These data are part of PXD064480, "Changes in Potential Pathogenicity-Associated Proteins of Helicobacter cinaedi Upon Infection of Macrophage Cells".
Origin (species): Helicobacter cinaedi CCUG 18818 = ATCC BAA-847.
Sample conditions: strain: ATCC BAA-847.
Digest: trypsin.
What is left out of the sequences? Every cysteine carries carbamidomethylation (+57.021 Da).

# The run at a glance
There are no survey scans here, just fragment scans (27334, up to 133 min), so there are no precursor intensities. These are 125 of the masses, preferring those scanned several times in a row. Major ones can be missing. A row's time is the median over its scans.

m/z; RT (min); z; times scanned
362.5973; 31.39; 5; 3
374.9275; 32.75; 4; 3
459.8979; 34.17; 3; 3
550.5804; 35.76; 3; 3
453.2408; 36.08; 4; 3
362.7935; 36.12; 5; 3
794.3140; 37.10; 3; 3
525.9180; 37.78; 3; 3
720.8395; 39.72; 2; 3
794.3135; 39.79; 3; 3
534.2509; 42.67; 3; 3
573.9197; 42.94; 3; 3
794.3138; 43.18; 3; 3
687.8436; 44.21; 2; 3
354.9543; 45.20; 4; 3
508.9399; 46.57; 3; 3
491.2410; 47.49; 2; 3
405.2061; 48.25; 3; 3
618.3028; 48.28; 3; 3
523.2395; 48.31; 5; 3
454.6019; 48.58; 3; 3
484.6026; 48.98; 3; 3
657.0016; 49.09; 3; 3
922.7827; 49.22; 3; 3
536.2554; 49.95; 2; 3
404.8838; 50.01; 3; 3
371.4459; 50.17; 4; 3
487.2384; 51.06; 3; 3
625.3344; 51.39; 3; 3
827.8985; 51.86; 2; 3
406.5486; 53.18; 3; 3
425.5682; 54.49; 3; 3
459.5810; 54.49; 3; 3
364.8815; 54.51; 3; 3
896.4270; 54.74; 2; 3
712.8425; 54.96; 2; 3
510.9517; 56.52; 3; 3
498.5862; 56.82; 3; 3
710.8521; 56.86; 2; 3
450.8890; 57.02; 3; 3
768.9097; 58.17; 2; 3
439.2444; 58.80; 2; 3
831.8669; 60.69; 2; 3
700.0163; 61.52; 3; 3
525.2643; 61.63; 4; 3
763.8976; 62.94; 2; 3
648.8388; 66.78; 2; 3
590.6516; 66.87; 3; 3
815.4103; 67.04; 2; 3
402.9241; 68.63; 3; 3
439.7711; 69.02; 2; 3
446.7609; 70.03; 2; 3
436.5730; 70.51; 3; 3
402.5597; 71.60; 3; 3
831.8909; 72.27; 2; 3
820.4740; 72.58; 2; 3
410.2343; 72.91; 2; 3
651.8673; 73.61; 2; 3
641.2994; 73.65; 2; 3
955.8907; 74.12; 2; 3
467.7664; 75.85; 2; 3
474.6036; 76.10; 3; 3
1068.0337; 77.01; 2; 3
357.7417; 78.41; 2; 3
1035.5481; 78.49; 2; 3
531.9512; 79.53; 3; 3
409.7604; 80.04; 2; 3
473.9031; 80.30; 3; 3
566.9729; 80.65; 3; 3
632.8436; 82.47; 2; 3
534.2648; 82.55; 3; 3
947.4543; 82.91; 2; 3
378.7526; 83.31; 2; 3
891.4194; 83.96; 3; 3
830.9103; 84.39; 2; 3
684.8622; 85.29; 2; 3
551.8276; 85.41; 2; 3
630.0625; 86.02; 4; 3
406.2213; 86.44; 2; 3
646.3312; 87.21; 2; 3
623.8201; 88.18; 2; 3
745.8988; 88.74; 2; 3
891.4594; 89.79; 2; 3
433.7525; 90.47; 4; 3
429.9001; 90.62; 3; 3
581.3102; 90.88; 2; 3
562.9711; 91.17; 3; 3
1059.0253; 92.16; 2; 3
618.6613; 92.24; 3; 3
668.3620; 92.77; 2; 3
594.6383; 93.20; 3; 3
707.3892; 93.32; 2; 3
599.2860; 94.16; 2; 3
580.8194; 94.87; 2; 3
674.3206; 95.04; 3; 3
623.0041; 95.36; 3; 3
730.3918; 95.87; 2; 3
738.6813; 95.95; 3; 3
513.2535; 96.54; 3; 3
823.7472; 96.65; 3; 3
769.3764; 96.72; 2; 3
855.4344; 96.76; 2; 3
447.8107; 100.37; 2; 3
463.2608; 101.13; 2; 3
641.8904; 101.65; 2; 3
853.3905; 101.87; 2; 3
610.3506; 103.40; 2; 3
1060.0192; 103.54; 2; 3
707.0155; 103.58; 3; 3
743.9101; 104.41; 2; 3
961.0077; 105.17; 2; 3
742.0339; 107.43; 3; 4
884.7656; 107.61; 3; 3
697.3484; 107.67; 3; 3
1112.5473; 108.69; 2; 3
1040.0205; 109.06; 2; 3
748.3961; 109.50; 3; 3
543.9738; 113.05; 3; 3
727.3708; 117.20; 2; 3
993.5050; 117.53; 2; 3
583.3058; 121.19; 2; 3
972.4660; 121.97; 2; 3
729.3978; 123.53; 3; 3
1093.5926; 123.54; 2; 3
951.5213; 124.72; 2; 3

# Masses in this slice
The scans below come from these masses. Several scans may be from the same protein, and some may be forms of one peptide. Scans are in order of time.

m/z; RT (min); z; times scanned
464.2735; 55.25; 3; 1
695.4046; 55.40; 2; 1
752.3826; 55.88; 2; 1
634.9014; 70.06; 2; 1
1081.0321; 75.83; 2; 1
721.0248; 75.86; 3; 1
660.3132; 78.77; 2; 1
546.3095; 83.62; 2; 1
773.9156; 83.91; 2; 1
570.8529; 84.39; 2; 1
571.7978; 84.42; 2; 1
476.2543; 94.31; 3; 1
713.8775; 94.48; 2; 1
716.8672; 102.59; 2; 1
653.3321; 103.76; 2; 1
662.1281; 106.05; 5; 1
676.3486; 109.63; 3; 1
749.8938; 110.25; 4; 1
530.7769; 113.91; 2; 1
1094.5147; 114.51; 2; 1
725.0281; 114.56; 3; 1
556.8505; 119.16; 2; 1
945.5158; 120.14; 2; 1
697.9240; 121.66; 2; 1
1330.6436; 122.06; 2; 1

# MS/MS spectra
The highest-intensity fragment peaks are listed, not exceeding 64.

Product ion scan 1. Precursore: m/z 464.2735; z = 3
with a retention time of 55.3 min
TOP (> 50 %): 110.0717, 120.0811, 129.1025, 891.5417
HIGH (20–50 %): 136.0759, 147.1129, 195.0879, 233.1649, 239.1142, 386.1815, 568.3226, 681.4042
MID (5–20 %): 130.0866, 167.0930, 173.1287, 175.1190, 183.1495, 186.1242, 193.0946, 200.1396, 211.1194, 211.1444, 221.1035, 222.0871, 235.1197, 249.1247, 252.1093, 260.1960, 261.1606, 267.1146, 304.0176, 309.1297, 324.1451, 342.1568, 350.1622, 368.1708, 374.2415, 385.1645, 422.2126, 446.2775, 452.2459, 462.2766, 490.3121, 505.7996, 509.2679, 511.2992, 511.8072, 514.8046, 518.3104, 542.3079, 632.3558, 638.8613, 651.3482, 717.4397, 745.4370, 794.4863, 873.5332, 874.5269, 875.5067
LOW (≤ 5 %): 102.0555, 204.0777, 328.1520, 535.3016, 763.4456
Likeliest peptide: IFTHPLIGHNLK at M+1
Confidence: 0.99
From: DNA polymerase I (polA, A0AAI8MQY8)
Assignments: y8 (891.5417), Imm-H (110.0717), Imm-F (120.0811), y1-18 (129.1025), int TH (239.1142), y5 (568.3226), a2 (233.1649), int GH (195.0879), int FTH (386.1815), y6 (681.4042), y1 (147.1129), int PLIGHN (632.3558), int FTH-18 (368.1708), y1-17 (130.0866), int PL-28 (183.1495), int PLIGH (518.3104), int GH-28 (167.0930), int IGHN (422.2126), y7 (794.4863), y3 (374.2415), y8-17 (874.5269), y9^2 (514.8046), y4 (511.2992), int GHN (309.1297), y8^2 (446.2775), int PL (211.1444), y2 (260.1960), int TH-18 (221.1035), int FT (249.1247), int HP (235.1197), int TH-28 (211.1194), b2 (261.1606), y11^2 (638.8613), int HN (252.1093)

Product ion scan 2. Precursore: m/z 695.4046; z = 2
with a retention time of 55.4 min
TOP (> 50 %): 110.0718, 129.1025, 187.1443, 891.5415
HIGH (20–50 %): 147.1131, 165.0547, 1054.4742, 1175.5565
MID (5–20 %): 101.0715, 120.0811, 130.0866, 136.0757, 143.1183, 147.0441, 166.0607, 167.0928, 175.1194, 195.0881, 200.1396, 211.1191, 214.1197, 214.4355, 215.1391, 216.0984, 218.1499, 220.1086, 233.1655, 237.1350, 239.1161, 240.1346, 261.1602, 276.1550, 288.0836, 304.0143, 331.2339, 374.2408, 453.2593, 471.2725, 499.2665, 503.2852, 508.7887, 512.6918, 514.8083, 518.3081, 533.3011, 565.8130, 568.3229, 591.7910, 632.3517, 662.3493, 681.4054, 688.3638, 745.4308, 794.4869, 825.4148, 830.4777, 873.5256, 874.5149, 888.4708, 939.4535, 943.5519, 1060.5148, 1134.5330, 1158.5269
Likeliest peptide: IFTHPLIGHNLK
Confidence: 0.99
From: DNA polymerase I (polA, A0AAI8MQY8)
Assignments: y8 (891.5415), y1-18 (129.1025), Imm-H (110.0718), y1 (147.1131), a2 (233.1655), y1-17 (130.0866), y5 (568.3229), a4 (471.2725), y6 (681.4054), b10^2 (565.8130), Imm-F (120.0811), y7 (794.4869), y3 (374.2408), int PLIGHN (632.3517), y8-17 (874.5149), int PLIGH (518.3081), b2 (261.1602), b4 (499.2665), b9^2 (508.7887), y9^2 (514.8083)

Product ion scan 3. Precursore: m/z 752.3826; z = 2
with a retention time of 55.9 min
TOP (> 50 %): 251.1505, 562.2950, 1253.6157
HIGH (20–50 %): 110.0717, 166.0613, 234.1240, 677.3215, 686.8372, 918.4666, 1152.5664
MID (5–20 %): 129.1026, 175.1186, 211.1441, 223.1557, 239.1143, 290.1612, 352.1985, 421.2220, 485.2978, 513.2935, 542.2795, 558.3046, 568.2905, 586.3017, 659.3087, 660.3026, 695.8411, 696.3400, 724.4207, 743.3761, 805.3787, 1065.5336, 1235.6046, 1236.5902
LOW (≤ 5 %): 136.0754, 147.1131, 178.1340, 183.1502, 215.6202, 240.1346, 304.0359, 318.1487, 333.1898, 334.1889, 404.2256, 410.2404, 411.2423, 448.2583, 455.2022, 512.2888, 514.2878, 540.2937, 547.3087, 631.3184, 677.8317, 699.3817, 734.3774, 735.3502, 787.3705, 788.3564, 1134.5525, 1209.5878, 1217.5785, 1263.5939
Likeliest peptide: IHTSFLQN(deam)GTATGR
Confidence: 0.99
From: DNA polymerase I (polA, A0AAI8MQY8)
Assignments: b2 (251.1505), y6 (562.2950), y12 (1253.6157), Imm-H (110.0717), y7 (677.3215), y11 (1152.5664), y13-18^2 (686.8372), y9 (918.4666), b3 (352.1985), y8 (805.3787), int HT (239.1143), a2 (223.1557), y10 (1065.5336), y13^2 M+1 (696.3400), y13^2 (695.8411), y12-18 (1235.6046), precursor-18^2 (743.3761), y12-17 (1236.5902), b5 (586.3017), y1 (175.1186), b5-18 (568.2905), y7-18 (659.3087), a5 (558.3046), b4-18 (421.2220), y7-17 (660.3026), y3 (333.1898), y4 (404.2256), b3-18 (334.1889), y11-18 (1134.5525), y8-17 (788.3564), b6 (699.3817), y8-18 (787.3705)

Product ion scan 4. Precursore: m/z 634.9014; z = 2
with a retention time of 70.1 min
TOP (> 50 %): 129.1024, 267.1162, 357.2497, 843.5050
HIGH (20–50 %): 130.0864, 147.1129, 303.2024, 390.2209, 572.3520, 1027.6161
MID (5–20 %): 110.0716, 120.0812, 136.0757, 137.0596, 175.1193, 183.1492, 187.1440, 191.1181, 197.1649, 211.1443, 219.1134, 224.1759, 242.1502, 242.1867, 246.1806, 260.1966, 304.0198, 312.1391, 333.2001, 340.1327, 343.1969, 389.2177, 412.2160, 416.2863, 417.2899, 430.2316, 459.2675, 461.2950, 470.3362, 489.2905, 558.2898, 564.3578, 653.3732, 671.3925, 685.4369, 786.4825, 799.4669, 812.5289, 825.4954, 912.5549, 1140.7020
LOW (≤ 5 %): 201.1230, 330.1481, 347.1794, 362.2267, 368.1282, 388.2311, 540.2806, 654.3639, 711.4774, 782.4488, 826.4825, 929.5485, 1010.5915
Likeliest peptide: KLSQTLQIPLK
Confidence: 0.99
From: DNA polymerase I (polA, A0AAI8MQY8)
Assignments: y1-18 (129.1024), y3 (357.2497), y1 (147.1129), y9 (1027.6161), y1-17 (130.0864), b7 (799.4669), b8 (912.5549), y2 (260.1966), b2 (242.1867), y4 (470.3362), y7 (812.5289), int QTL (343.1969), b2-18 (224.1759), y10 (1140.7020), int LSQT (430.2316), y6 (711.4774), b7-17 (782.4488), y9-17 (1010.5915)

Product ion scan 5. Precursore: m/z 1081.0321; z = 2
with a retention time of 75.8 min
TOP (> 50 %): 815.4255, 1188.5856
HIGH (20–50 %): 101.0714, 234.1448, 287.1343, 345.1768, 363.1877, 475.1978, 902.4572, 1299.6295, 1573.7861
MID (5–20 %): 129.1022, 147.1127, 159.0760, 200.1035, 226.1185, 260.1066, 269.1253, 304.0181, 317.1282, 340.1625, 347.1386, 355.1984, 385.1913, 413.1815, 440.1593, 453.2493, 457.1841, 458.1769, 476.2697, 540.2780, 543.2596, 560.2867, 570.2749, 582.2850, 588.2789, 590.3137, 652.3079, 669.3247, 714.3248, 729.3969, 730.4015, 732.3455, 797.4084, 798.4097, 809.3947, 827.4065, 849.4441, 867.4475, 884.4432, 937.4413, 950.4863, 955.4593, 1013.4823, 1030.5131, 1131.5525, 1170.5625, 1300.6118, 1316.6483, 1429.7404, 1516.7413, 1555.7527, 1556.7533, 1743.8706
Likeliest peptide: SAQMGIGSLQGTQSPQNIESK
Confidence: 0.99
From: DNA polymerase I (polA, A0AAI8MQY8)
Assignments: y7 (815.4255), y11 (1188.5856), y8 (902.4572), b3 (287.1343), y15 (1573.7861), y2 (234.1448), Imm-Q (101.0714), b5 (475.1978), y3-18 (345.1768), y3 (363.1877), y12-17 (1299.6295), b6 (588.2789), y5 (590.3137), b2 (159.0760), y4 (476.2697), y12 (1316.6483), b5-18 (457.1841), int PQNIE (582.2850), b12 (1131.5525), y13 (1429.7404), int PQNIES (669.3247), y7-17 (798.4097), b11-17 (1013.4823), int PQN (340.1625), b9-18 (827.4065), a6 (560.2867), b6-18 (570.2749), y14 (1516.7413), y1-18 (129.1022), b11 (1030.5131), b10-18 (955.4593), int AQ (200.1035), y17 (1743.8706), b8-18 (714.3248), int QM (260.1066), y7-18 (797.4084), y11-18 (1170.5625), b5-17 (458.1769), int QMG (317.1282), y15-17 (1556.7533), b3-18 (269.1253), y1 (147.1127), b8 (732.3455), y8-18 (884.4432), int PQ (226.1185), y15-18 (1555.7527)

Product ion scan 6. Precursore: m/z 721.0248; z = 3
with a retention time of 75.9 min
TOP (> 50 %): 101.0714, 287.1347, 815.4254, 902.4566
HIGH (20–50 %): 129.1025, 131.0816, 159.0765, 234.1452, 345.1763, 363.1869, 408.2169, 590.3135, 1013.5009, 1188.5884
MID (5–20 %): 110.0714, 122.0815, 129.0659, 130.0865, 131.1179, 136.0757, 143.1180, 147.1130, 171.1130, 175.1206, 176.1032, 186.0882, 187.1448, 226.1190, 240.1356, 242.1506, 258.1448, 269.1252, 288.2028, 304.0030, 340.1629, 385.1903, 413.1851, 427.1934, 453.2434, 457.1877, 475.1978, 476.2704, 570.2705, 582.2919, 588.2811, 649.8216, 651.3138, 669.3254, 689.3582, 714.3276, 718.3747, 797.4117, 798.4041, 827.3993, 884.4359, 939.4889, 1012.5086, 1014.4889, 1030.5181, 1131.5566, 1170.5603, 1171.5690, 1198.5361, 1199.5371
Same neutral mass as scan 5, in a different charge state and at about the same time. Shared peaks include scan 5's y1, y2, y3, y4, y5, y7, y8 and y11.
Likeliest peptide: SAQMGIGSLQGTQSPQNIESK
Confidence: 0.99
From: DNA polymerase I (polA, A0AAI8MQY8)
Assignments: y7 (815.4254), y8 (902.4566), b3 (287.1347), Imm-Q (101.0714), b2 (159.0765), y11 (1188.5884), y2 (234.1452), a2 (131.0816), y5 (590.3135), y3 (363.1869), y7^2 (408.2169), y9-17 (1013.5009), y1-18 (129.1025), y3-18 (345.1763), int PQN (340.1629), y1 (147.1130), int LQ (242.1506), b5 (475.1978), b3-18 (269.1252), b6 (588.2811), int IGS-18 (240.1356), int PQ (226.1190), y11-17 (1171.5690), y4 (476.2704), int PQNIE (582.2919), int GI-28 (143.1180), b12 (1131.5566), y1-17 (130.0865), int PQNI (453.2434), int PQNIES (669.3254), y6 (718.3747), int QG (186.0882), int IGS (258.1448), int SPQN (427.1934), y9-18 (1012.5086), b5-18 (457.1877), b6-18 (570.2705), y7-17 (798.4041), y7-18 (797.4117), b9-18 (827.3993), y12-18^2 (649.8216), int GI (171.1130), b8-18 (714.3276)

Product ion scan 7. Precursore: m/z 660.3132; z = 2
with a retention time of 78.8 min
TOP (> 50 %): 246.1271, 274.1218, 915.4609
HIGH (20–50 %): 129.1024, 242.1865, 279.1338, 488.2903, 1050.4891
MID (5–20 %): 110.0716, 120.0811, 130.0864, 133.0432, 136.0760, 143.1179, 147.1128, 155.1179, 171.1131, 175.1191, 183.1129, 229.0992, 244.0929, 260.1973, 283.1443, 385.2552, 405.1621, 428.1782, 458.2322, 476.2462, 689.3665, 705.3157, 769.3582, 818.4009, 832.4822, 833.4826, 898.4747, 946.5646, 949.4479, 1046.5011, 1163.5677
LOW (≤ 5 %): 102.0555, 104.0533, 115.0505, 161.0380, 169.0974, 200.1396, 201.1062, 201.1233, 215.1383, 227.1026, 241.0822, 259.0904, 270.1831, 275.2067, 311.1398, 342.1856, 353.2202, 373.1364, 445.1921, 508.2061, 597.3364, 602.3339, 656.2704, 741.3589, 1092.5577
Likeliest peptide: CLMPESNPMLK
Confidence: 0.99
From: DNA polymerase I (polA, A0AAI8MQY8)
Assignments: a2 (246.1271), y8 (915.4609), b2 (274.1218), y1-18 (129.1024), y4 (488.2903), y2-18 (242.1865), y9 (1046.5011), b3 (405.1621), y7 (818.4009), int MP (229.0992), y6 (689.3665), y8^2 (458.2322), y1 (147.1128), int PESN (428.1782), y2 (260.1973), y1-17 (130.0864), a1 (133.0432), int PESNPM (656.2704), Imm-E (102.0555), int MP-28 (201.1062), int LMP (342.1856), int PE (227.1026), Imm-M (104.0533), y5 (602.3339)

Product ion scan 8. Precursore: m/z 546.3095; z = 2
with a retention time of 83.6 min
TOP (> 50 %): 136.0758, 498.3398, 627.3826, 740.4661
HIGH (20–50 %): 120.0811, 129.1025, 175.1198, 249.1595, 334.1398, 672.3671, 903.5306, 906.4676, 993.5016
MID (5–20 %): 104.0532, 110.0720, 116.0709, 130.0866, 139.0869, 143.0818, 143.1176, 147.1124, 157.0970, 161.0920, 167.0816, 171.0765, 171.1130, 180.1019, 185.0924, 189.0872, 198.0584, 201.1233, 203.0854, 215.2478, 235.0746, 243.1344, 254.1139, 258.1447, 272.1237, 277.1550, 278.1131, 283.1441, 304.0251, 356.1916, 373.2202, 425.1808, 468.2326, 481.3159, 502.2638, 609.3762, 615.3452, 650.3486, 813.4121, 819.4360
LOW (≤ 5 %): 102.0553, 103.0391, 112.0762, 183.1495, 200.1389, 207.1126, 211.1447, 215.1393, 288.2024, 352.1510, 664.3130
Likeliest peptide: STYIEPLLR
Confidence: 0.99
From: DNA polymerase I (polA, A0AAI8MQY8)
Assignments: Imm-Y (136.0758), y4 (498.3398), y5 (627.3826), y6 (740.4661), y7 (903.5306), y1 (175.1198), int YI-28 (249.1595), b3-18 (334.1398), b2 (189.0872), a2 (161.0920), y4-17 (481.3159), y5-18 (609.3762), int YI (277.1550), b2-18 (171.0765), int IE (243.1344), int IE-28 (215.1393), int PL (211.1447), b3 (352.1510), y2 (288.2024), int PL-28 (183.1495), Imm-E (102.0553)

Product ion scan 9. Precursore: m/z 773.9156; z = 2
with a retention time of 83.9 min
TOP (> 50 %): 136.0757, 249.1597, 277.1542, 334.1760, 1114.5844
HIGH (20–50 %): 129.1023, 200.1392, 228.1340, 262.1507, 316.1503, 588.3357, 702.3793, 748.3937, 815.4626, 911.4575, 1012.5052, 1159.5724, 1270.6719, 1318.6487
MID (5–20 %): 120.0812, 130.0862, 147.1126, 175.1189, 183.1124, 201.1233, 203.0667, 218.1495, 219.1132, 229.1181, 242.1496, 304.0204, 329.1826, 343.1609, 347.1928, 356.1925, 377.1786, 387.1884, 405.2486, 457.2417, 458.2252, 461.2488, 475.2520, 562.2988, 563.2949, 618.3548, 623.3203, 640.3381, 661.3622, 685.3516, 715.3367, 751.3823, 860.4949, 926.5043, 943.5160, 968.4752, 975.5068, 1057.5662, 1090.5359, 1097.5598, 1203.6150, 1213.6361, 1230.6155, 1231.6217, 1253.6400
Likeliest peptide: YLGVGNQLNLQEAK
Confidence: 0.99
From: DNA polymerase I (polA, A0AAI8MQY8)
Assignments: a2 (249.1597), Imm-Y (136.0757), y10 (1114.5844), b2 (277.1542), b3 (334.1760), y2-18 (200.1392), y6 (702.3793), y12 (1270.6719), y7 (815.4626), y5 (588.3357), y1-18 (129.1023), int LN (228.1340), y2 (218.1495), y4 (475.2520), y3-18 (329.1826), y3 (347.1928), y9 (1057.5662), y8 (943.5160), y10-17 (1097.5598), y1 (147.1126), y4-17 (458.2252), y4-18 (457.2417), y12-17 (1253.6400), int NQL (356.1925), y1-17 (130.0862), y6-17 (685.3516), y2-17 (201.1233), b7-17 (715.3367), int QL (242.1496)
Apparently also in the isolation window: SDIAFTYSVTTQGR [z=2] - y1 (175.1189), b2 (203.0667), b3 (316.1503), b4 (387.1884), y4 (461.2488), y6 (661.3622), y7 (748.3937), y8 (911.4575), y9 (1012.5052), y10 (1159.5724), y11 (1230.6155)

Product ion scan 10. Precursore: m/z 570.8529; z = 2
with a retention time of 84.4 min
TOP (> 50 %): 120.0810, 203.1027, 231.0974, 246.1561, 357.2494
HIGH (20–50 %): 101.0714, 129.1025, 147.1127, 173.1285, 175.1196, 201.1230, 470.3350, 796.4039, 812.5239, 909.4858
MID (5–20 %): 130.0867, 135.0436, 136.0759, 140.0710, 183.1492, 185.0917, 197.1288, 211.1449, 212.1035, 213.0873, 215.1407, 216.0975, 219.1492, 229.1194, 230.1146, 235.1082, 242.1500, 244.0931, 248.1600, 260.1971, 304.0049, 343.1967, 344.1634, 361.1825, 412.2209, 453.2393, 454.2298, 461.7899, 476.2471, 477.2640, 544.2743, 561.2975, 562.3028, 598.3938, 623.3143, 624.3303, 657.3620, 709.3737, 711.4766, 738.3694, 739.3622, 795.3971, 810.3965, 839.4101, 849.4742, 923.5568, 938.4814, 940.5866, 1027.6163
Against scan 4, the neutral mass is about 128.10 Da lighter. Shared peaks include scan 4's y1, y2, y3, y4, y6, y7 and y9.
Likeliest peptide: LSQTLQIPLK
Confidence: 0.99
From: DNA polymerase I (polA, A0AAI8MQY8)
Assignments: y3 (357.2494), y7 (812.5239), y1-18 (129.1025), a2 (173.1285), y1 (147.1127), Imm-Q (101.0714), b2 (201.1230), y4 (470.3350), y6 (711.4766), int QTL (343.1967), y9 (1027.6163), y1-17 (130.0867), y8-18^2 (461.7899), y5 (598.3938), y2 (260.1971), y8-17 (923.5568), b4-18 (412.2209), y8 (940.5866)

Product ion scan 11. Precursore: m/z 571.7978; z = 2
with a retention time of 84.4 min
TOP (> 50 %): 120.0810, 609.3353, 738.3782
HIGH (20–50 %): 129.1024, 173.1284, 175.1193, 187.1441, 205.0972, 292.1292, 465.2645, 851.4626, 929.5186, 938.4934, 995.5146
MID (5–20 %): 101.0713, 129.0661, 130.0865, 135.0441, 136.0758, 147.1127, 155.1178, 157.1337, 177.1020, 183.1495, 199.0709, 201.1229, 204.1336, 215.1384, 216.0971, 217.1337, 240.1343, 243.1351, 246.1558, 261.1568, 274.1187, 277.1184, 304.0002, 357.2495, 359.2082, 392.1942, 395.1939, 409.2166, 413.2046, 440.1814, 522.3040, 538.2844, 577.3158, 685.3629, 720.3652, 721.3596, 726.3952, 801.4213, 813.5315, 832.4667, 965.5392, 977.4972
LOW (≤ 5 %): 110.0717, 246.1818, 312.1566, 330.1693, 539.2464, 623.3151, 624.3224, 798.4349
Likeliest peptide: FGSIESLYAR
Confidence: 0.99
From: DNA polymerase I (polA, A0AAI8MQY8)
Assignments: y6 (738.3782), Imm-F (120.0810), y5 (609.3353), y9 (995.5146), b2 (205.0972), int SI-28 (173.1284), y8 (938.4934), y1 (175.1193), b3 (292.1292), y7 (851.4626), b3-18 (274.1187), y6-18 (720.3652), y4 (522.3040), y3 (409.2166), a2 (177.1020), Imm-Y (136.0758), int IE-28 (215.1384), int SI (201.1229), y3-17 (392.1942), y2 (246.1558), int IE (243.1351), y9-18 (977.4972)

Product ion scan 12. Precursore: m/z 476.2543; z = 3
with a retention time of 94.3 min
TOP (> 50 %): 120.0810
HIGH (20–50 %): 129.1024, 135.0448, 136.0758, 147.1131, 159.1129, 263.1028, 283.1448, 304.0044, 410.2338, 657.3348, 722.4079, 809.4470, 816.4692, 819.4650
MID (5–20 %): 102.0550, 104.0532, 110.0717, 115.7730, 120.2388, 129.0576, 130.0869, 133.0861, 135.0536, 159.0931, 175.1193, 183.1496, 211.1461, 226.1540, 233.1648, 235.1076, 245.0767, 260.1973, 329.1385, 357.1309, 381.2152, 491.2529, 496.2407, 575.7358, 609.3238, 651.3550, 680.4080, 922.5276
Likeliest peptide: IFDELEKYELK
Confidence: 0.99
From: DNA polymerase I (polA, A0AAI8MQY8)
Assignments: Imm-F (120.0810), y1-18 (129.1024), y1 (147.1131), Imm-Y (136.0758), y6 (809.4470), y10^2 (657.3348), y1-17 (130.0869), y2 (260.1973), y7 (922.5276), y5 (680.4080), a2 (233.1648), Imm-E (102.0550)

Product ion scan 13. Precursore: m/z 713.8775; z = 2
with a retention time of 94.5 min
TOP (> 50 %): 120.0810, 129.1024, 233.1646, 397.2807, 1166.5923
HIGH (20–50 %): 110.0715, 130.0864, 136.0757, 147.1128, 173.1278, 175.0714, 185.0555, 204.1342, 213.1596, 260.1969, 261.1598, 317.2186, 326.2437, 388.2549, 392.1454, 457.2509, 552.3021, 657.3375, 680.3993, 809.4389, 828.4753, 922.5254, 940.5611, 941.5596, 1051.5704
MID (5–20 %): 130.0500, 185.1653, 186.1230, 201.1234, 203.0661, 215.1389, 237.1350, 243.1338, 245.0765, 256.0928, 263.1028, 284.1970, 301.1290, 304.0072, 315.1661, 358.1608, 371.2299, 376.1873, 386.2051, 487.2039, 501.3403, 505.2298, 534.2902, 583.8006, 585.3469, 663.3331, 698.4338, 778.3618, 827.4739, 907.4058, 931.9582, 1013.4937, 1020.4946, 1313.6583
Same neutral mass as scan 12, at another charge and at about the same time. Recurring here: scan 12's y1, y2, y5, y6, y7 and y10^2.
Likeliest peptide: IFDELEKYELK
Confidence: 0.99
From: DNA polymerase I (polA, A0AAI8MQY8)
Assignments: a2 (233.1646), Imm-F (120.0810), y1-18 (129.1024), y9 (1166.5923), y1 (147.1128), y2 (260.1969), y6 (809.4389), y5 (680.3993), y1-17 (130.0864), y10^2 (657.3375), y4 (552.3021), y7 (922.5254), y8 (1051.5704), Imm-Y (136.0757), b2 (261.1598), int FDE (392.1454), b3 (376.1873), int DE (245.0765), int EL (243.1338), int FD (263.1028), y10 (1313.6583), y4-18 (534.2902), b4 (505.2298), int DEL (358.1608), y3-18 (371.2299), b8-18 (1020.4946), y9^2 (583.8006), int DELE (487.2039), int EL-28 (215.1389)

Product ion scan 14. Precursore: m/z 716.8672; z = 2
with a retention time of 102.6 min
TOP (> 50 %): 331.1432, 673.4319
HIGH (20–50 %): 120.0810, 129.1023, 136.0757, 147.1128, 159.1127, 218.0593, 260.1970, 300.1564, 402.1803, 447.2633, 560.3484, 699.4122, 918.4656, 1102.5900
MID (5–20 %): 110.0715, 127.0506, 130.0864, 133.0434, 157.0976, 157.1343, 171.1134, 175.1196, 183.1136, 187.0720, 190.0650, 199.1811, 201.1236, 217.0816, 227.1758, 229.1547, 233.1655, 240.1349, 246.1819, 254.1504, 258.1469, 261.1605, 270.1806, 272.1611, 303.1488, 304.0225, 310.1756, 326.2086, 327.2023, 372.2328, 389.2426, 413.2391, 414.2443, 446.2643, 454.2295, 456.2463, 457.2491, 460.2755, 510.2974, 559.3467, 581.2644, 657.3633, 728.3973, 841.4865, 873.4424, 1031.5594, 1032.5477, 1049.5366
Likeliest peptide: CGIAIGTNWAELK
Confidence: 0.99
From: DNA polymerase I (polA, A0AAI8MQY8)
Assignments: b3 (331.1432), y1-18 (129.1023), b2 (218.0593), y8 (918.4656), y2 (260.1970), y1 (147.1128), y10 (1102.5900), b4 (402.1803), y9 (1031.5594), a3 (303.1488), int IGT-18 (254.1504), y4 (460.2755), y1-17 (130.0864), y3 (389.2426), a1 (133.0434), int IGT (272.1611), a2 (190.0650)

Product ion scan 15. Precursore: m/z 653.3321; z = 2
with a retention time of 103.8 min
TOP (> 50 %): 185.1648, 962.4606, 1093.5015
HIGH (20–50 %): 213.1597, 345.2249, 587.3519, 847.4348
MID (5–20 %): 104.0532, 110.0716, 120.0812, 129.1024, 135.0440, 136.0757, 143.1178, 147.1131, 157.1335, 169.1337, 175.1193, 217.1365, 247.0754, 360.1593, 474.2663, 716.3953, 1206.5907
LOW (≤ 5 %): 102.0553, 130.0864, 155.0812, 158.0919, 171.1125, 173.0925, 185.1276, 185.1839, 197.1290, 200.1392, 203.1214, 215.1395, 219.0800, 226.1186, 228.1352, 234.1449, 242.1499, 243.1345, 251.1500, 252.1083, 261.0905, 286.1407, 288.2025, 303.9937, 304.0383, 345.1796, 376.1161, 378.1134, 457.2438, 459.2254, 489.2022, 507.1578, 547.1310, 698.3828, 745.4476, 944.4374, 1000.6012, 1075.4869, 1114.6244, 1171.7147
Likeliest peptide: VLMDMELEGIR
Confidence: 0.99
From: DNA polymerase I (polA, A0AAI8MQY8)
Assignments: y9 (1093.5015), a2 (185.1648), y8 (962.4606), y7 (847.4348), b2 (213.1597), y5 (587.3519), y3 (345.2249), y6 (716.3953), y1 (175.1193), y4 (474.2663), int MD (247.0754), y10 (1206.5907), Imm-M (104.0532), int LMD (360.1593), int GI-28 (143.1178), int DME (376.1161), Imm-E (102.0553), y2 (288.2025), int MDME (507.1578), int MD-28 (219.0800), int GI (171.1125), int ME (261.0905), y9-18 (1075.4869), int EL (243.1345), int EL-28 (215.1395), y6-18 (698.3828), b4 (459.2254), y4-17 (457.2438), int MDM (378.1134), int DMEL (489.2022), y1-17 (158.0919)

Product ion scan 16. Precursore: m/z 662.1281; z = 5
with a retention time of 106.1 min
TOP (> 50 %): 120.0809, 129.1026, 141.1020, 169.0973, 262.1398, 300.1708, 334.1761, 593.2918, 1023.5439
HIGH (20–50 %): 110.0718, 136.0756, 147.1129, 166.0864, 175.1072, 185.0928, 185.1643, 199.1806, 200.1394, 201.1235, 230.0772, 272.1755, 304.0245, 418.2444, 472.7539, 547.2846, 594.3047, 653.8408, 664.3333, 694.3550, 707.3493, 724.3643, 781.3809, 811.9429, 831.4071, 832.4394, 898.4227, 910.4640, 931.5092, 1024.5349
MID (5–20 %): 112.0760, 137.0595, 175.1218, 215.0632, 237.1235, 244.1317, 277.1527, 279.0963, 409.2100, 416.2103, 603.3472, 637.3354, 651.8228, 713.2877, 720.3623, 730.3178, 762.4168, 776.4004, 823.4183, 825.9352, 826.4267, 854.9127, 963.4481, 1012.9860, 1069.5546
Likeliest peptide: LLAHFCKDPSLVESFMQDKDIHFETAAR at M+1
Confidence: 0.90
From: DNA polymerase I (polA, A0AAI8MQY8)
Assignments: Imm-F (120.0809), y3-17 (300.1708), y6 (694.3550), y10^2 (594.3047), y5 (547.2846), Imm-H (110.0718), a2 (199.1806), y12-17^2 (707.3493), b6-18 (724.3643), y7 (831.4071), y13^2 (781.3809), y15^2 (898.4227), y8^2 (472.7539), y4 (418.2444), b24^3 (963.4481), int TAA (244.1317), y7^2 (416.2103), y1 (175.1218), y11^2 (651.8228), y14^2 (854.9127)

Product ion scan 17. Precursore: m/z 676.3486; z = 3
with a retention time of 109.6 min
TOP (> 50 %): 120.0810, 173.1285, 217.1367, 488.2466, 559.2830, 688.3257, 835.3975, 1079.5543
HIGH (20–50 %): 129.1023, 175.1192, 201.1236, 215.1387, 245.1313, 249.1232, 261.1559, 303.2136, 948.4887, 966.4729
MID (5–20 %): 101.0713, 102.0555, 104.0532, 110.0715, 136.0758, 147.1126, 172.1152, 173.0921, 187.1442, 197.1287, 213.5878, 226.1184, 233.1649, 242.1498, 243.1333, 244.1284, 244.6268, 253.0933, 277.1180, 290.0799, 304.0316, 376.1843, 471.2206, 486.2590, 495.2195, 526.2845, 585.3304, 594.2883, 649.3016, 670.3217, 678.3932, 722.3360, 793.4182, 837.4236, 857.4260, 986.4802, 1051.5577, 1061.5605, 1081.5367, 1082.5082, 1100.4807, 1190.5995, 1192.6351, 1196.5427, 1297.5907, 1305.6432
Likeliest peptide: MLLQVHDELIFEAPSER
Confidence: 0.99
From: DNA polymerase I (polA, A0AAI8MQY8)
Assignments: y7 (835.3975), y5 (559.2830), y4 (488.2466), Imm-F (120.0810), y6 (688.3257), b9 (1079.5543), a2 (217.1367), b8 (966.4729), y1 (175.1192), y8 (948.4887), b2 (245.1313), int EL-28 (215.1387), int FE-28 (249.1232), b10 (1192.6351), int FE (277.1180), y4^2 (244.6268), b7 (837.4236), y4-17 (471.2206), Imm-H (110.0715), int EL (243.1333), y11 (1305.6432), Imm-M (104.0532), y6-18 (670.3217), int HDEL (495.2195), Imm-E (102.0555), int LQ (242.1498), y9 (1061.5605), a9 (1051.5577), int HD (253.0933), y10 (1190.5995), Imm-Q (101.0713)

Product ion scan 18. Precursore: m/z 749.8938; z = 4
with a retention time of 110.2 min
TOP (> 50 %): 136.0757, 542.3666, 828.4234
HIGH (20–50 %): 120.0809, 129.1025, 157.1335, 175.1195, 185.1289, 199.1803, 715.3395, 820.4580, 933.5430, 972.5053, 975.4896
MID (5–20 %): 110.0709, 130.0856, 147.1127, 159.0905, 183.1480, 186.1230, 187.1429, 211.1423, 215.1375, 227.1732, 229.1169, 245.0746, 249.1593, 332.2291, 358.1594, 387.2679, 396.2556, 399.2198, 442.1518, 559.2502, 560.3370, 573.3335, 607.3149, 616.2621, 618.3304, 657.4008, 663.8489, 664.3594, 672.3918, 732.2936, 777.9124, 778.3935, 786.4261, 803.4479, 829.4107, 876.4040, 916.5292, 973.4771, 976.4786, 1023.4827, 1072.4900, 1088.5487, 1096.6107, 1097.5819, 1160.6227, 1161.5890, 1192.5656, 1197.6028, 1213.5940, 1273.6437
Likeliest peptide: IISHDKDLYQLIDENTYIYDPIGKK at M+2
Confidence: 0.99
From: DNA polymerase I (polA, A0AAI8MQY8)
Assignments: Imm-Y (136.0757), y5 (542.3666), y7 (820.4580), y8 (933.5430), y1-18 (129.1025), a2 (199.1803), y1 (147.1127), y9 (1096.6107), y3 (332.2291), b13^2 (777.9124), b10^2 (607.3149), y6 (657.4008), y13^2 (778.3935), b2 (227.1732), Imm-H (110.0709), int IDE (358.1594), y1-17 (130.0856)

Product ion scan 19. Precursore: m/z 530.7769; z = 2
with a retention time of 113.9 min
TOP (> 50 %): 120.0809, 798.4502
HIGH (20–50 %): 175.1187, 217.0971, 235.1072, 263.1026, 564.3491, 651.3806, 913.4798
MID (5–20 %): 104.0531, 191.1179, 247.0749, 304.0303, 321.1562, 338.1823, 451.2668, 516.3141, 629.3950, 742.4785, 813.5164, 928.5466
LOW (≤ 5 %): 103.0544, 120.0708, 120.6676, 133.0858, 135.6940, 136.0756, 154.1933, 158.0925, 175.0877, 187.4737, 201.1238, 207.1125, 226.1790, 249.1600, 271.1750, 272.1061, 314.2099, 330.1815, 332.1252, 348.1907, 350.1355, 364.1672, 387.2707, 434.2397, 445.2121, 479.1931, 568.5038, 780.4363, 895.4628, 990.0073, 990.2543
Likeliest peptide: FDFSLIYR
Confidence: 0.99
From: DNA polymerase I (polA, A0AAI8MQY8)
Assignments: Imm-F (120.0809), y6 (798.4502), y5 (651.3806), a2 (235.1072), b2 (263.1026), y7 (913.4798), y4 (564.3491), y1 (175.1187), y3 (451.2668), y2-17 (321.1562), y2 (338.1823), y7-18 (895.4628), int FSL-18 (330.1815), y3-17 (434.2397), int DFS-18 (332.1252), y6-18 (780.4363), int SL (201.1238), y1-17 (158.0925), int FSL (348.1907), Imm-Y (136.0756), int SLI (314.2099), int DFS (350.1355), b4-18 (479.1931)

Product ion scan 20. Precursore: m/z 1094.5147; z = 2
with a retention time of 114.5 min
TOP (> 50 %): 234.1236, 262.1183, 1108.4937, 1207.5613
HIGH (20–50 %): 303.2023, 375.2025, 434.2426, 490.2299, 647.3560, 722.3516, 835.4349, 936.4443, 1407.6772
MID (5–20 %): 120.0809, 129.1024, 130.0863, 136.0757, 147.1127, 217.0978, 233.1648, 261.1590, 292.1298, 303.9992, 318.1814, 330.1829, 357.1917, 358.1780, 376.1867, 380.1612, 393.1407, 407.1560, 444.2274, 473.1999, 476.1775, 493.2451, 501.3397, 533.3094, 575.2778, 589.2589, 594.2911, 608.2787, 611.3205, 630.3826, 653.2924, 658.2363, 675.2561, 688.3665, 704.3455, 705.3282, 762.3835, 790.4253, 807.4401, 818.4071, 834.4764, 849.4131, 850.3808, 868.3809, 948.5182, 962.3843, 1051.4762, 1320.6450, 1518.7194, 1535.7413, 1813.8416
Likeliest peptide: NFIDYQSLVGDSSDNVMGVK
Confidence: 0.99
From: DNA polymerase I (polA, A0AAI8MQY8)
Assignments: y11 (1108.4937), a2 (234.1236), b2 (262.1183), y12 (1207.5613), y4 (434.2426), b3 (375.2025), y9 (936.4443), y14 (1407.6772), b4 (490.2299), y6 (647.3560), y3 (303.2023), y13 (1320.6450), Imm-F (120.0809), Imm-Y (136.0757), y10 (1051.4762), y1 (147.1127), int YQ (292.1298), y8 (849.4131), int FID (376.1867), y5 (533.3094), y15-17 (1518.7194), y1-18 (129.1024), y7 (762.3835), b5 (653.2924), b4-17 (473.1999), int DYQ (407.1560), b7 (868.3809), y17 (1813.8416), b3-18 (357.1917), int FI-28 (233.1648), int FI (261.1590), y14^2 (704.3455), b3-17 (358.1780), y1-17 (130.0863), y15 (1535.7413)

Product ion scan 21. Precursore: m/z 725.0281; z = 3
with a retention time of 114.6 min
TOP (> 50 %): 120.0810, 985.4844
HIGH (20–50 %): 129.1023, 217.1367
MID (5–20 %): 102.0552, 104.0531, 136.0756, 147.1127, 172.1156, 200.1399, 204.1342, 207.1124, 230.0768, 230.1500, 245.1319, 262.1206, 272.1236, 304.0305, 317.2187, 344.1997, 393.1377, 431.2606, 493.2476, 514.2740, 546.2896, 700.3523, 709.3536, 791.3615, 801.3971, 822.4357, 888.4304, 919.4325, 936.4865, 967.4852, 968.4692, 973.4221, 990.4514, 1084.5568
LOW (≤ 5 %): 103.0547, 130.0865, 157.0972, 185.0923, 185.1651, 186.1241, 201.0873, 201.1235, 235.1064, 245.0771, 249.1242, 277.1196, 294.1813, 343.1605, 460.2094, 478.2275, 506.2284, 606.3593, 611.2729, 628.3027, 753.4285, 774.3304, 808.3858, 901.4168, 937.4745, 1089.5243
Likeliest peptide: NGVIENYQAVVPSTWNAGPR at M+1
Confidence: 0.85
From: Membrane-bound hydrogenase 1 large subunit (hyaB, A0AAI8QGT9)
Assignments: y9 (985.4844), y8 (888.4304), Imm-Y (136.0756), y9^2 (493.2476), y7 (801.3971), y10 (1084.5568), y6 (700.3523), y5 (514.2740), Imm-E (102.0552), y9-17 (968.4692), y9-18 (967.4852), y5-17^2 (249.1242)

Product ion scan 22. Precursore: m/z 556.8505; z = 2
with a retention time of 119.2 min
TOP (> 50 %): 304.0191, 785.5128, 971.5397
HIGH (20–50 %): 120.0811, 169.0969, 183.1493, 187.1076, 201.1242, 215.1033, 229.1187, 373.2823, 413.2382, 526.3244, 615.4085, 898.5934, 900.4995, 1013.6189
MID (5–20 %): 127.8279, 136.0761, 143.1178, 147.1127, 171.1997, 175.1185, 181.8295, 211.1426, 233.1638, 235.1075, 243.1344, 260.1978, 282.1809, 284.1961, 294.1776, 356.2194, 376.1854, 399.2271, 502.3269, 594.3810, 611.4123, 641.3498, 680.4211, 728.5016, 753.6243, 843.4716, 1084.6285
Likeliest peptide: VDIGLLEILK
Confidence: 0.99
From: DNA polymerase I (polA, A0AAI8MQY8)
Assignments: y7 (785.5128), b2 (215.1033), int GLLE (413.2382), y8 (898.5934), y5 (615.4085), y9 (1013.6189), a2 (187.1076), y3 (373.2823), int IGL (284.1961), y2 (260.1978), int LLE (356.2194), y1 (147.1127), y4 (502.3269), y6 (728.5016), int DIGL (399.2271)
Apparently also in the isolation window: IDFIPLAGYAALLHR [z=3] - y1 (175.1185), b2 (229.1187), b3 (376.1854), y6 (680.4211), y9 (971.5397), y10 (1084.6285)

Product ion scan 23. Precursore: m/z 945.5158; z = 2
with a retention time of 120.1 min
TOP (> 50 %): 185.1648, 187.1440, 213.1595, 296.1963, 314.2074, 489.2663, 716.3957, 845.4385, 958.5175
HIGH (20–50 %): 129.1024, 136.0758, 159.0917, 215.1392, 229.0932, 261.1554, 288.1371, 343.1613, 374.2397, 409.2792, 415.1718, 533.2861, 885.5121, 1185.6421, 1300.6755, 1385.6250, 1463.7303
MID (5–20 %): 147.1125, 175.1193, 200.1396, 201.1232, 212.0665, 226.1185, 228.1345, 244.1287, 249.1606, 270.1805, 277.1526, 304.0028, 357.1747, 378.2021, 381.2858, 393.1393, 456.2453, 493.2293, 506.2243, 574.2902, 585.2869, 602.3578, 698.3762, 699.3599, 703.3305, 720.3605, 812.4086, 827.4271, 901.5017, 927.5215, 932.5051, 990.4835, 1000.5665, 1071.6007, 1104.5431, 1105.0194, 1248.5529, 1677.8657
Likeliest peptide: LVTLYDNLLENIDLNK
Confidence: 0.99
From: DNA polymerase I (polA, A0AAI8MQY8)
Assignments: a2 (185.1648), b3-18 (296.1963), b3 (314.2074), b2 (213.1595), y8 (958.5175), y7 (845.4385), int TL-28 (187.1440), y4 (489.2663), y6 (716.3957), y2 (261.1554), int TL (215.1392), y11 (1300.6755), Imm-Y (136.0758), y12 (1463.7303), y3 (374.2397), int DNL (343.1613), y1-18 (129.1024), y10 (1185.6421), b4-18 (409.2792), y5 (602.3578), y9 (1071.6007), int NL (228.1345), y1 (147.1125), int VT (201.1232), int YDN (393.1393), int DNLL (456.2453), int LYDN (506.2243), int LY (277.1526), int TLY (378.2021), int LEN (357.1747), y2-17 (244.1287), y7-18 (827.4271), y6-17 (699.3599), y14 (1677.8657), int TLYD (493.2293), b8 (932.5051), int NL-28 (200.1396), int LY-28 (249.1606), y6-18 (698.3762)

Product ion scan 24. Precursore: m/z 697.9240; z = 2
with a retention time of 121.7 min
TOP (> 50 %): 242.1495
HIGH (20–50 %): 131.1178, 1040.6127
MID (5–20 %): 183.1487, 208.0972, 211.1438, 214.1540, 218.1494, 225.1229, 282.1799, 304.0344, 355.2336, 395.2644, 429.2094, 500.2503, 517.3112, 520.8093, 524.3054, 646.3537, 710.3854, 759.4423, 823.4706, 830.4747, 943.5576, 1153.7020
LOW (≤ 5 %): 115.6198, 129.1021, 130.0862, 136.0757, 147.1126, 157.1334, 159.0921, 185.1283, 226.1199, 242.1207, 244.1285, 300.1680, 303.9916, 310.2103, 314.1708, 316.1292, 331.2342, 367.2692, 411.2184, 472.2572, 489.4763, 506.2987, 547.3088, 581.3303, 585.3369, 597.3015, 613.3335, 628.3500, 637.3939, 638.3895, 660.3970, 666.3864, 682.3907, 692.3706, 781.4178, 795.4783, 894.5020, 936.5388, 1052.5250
Likeliest peptide: LQLPIAIEWIAK
Confidence: 0.99
From: DNA polymerase I (polA, A0AAI8MQY8)
Assignments: b2 (242.1495), y9 (1040.6127), int PIAIEW (710.3854), y7 (830.4747), b2-17 (225.1229), int LP-28 (183.1487), y4 (517.3112), int PIAIE (524.3054), int PIA (282.1799), y10 (1153.7020), int LPIA (395.2644), int LP (211.1438), b3 (355.2336), y5 (646.3537), y8 (943.5576), y9^2 (520.8093), y2 (218.1494), y6 (759.4423), a2 (214.1540), int IEW (429.2094), int AIEW (500.2503), y1 (147.1126), y3 (331.2342), y1-18 (129.1021), int AIE (314.1708), int EW (316.1292), y1-17 (130.0862), Imm-W (159.0921), int IA (185.1283), int WI (300.1680), y5-18 (628.3500), int IA-28 (157.1334)

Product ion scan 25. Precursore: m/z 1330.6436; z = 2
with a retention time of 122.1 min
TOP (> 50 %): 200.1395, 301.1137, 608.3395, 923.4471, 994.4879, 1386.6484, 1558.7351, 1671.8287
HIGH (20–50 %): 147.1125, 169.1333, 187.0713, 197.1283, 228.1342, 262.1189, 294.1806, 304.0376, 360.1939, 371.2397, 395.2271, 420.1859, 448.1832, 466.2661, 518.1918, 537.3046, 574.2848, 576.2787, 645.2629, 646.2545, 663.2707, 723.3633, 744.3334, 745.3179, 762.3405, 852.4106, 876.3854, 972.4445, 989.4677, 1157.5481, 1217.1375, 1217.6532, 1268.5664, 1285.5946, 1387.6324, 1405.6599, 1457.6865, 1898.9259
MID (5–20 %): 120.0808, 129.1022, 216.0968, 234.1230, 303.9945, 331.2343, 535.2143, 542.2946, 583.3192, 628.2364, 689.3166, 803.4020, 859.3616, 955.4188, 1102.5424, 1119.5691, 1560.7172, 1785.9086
Likeliest peptide: GENFSQVNIITATQYAAEDAAATFK
Confidence: 0.99
From: DNA polymerase I (polA, A0AAI8MQY8)
Assignments: y15 (1558.7351), y16 (1671.8287), y6 (608.3395), y10 (994.4879), y9 (923.4471), y13 (1386.6484), b3 (301.1137), int QV-28 (200.1395), y11 (1157.5481), y7 (723.3633), y4 (466.2661), b4 (448.1832), y14 (1457.6865), y5 (537.3046), y8 (852.4106), b9-17 (972.4445), b7 (762.3405), int QV (228.1342), b7-17 (745.3179), b9 (989.4677), a4 (420.1859), y3 (395.2271), b6-18 (645.2629), y1 (147.1125), y18 (1898.9259), b8 (876.3854), int NF (262.1189), b2 (187.0713), b7-18 (744.3334), y12 (1285.5946), b6-17 (646.2545), b6 (663.2707), y12-17 (1268.5664), b5-17 (518.1918), y2 (294.1806), int NF-28 (234.1230), Imm-F (120.0808), b5 (535.2143), int SQ (216.0968), y1-18 (129.1022), b8-17 (859.3616), b10 (1102.5424)

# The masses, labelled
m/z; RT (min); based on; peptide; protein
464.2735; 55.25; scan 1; IFTHPLIGHNLK at M+1; polA
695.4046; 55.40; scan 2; IFTHPLIGHNLK; polA
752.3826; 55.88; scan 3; IHTSFLQN(deam)GTATGR; polA
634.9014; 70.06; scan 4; KLSQTLQIPLK; polA
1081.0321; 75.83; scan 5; SAQMGIGSLQGTQSPQNIESK; polA
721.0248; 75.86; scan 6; SAQMGIGSLQGTQSPQNIESK; polA
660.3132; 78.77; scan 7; CLMPESNPMLK; polA
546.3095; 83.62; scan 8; STYIEPLLR; polA
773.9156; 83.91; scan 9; YLGVGNQLNLQEAK; polA
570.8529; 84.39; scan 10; LSQTLQIPLK; polA
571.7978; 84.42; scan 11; FGSIESLYAR; polA
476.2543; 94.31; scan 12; IFDELEKYELK; polA
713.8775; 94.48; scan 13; IFDELEKYELK; polA
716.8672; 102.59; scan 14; CGIAIGTNWAELK; polA
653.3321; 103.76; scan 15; VLMDMELEGIR; polA
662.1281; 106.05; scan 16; LLAHFCKDPSLVESFMQDKDIHFETAAR at M+1; polA
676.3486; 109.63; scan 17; MLLQVHDELIFEAPSER; polA
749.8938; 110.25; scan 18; IISHDKDLYQLIDENTYIYDPIGKK at M+2; polA
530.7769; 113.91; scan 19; FDFSLIYR; polA
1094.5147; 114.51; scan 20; NFIDYQSLVGDSSDNVMGVK; polA
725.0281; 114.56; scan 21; NGVIENYQAVVPSTWNAGPR at M+1; hyaB
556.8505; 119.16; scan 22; VDIGLLEILK; polA
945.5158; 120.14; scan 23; LVTLYDNLLENIDLNK; polA
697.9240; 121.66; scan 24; LQLPIAIEWIAK; polA
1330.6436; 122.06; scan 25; GENFSQVNIITATQYAAEDAAATFK; polA

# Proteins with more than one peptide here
- Scans 1, 2, 3, 4, 5, 6, 7, 8, 9, 10, 11, 12, 13, 14, 15, 16, 17, 18, 19, 20, 22, 23, 24 and 25: 21 peptides of DNA polymerase I (polA, A0AAI8MQY8). These scans cover residues 85-96, 129-153, 170-189, 203-212, 241-278, 296-316, 384-397, 403-422, 472-496, 527-547, 628-636, 646-659, 704-731, 760-770, 861-877 and 901-913 of its 913 residues.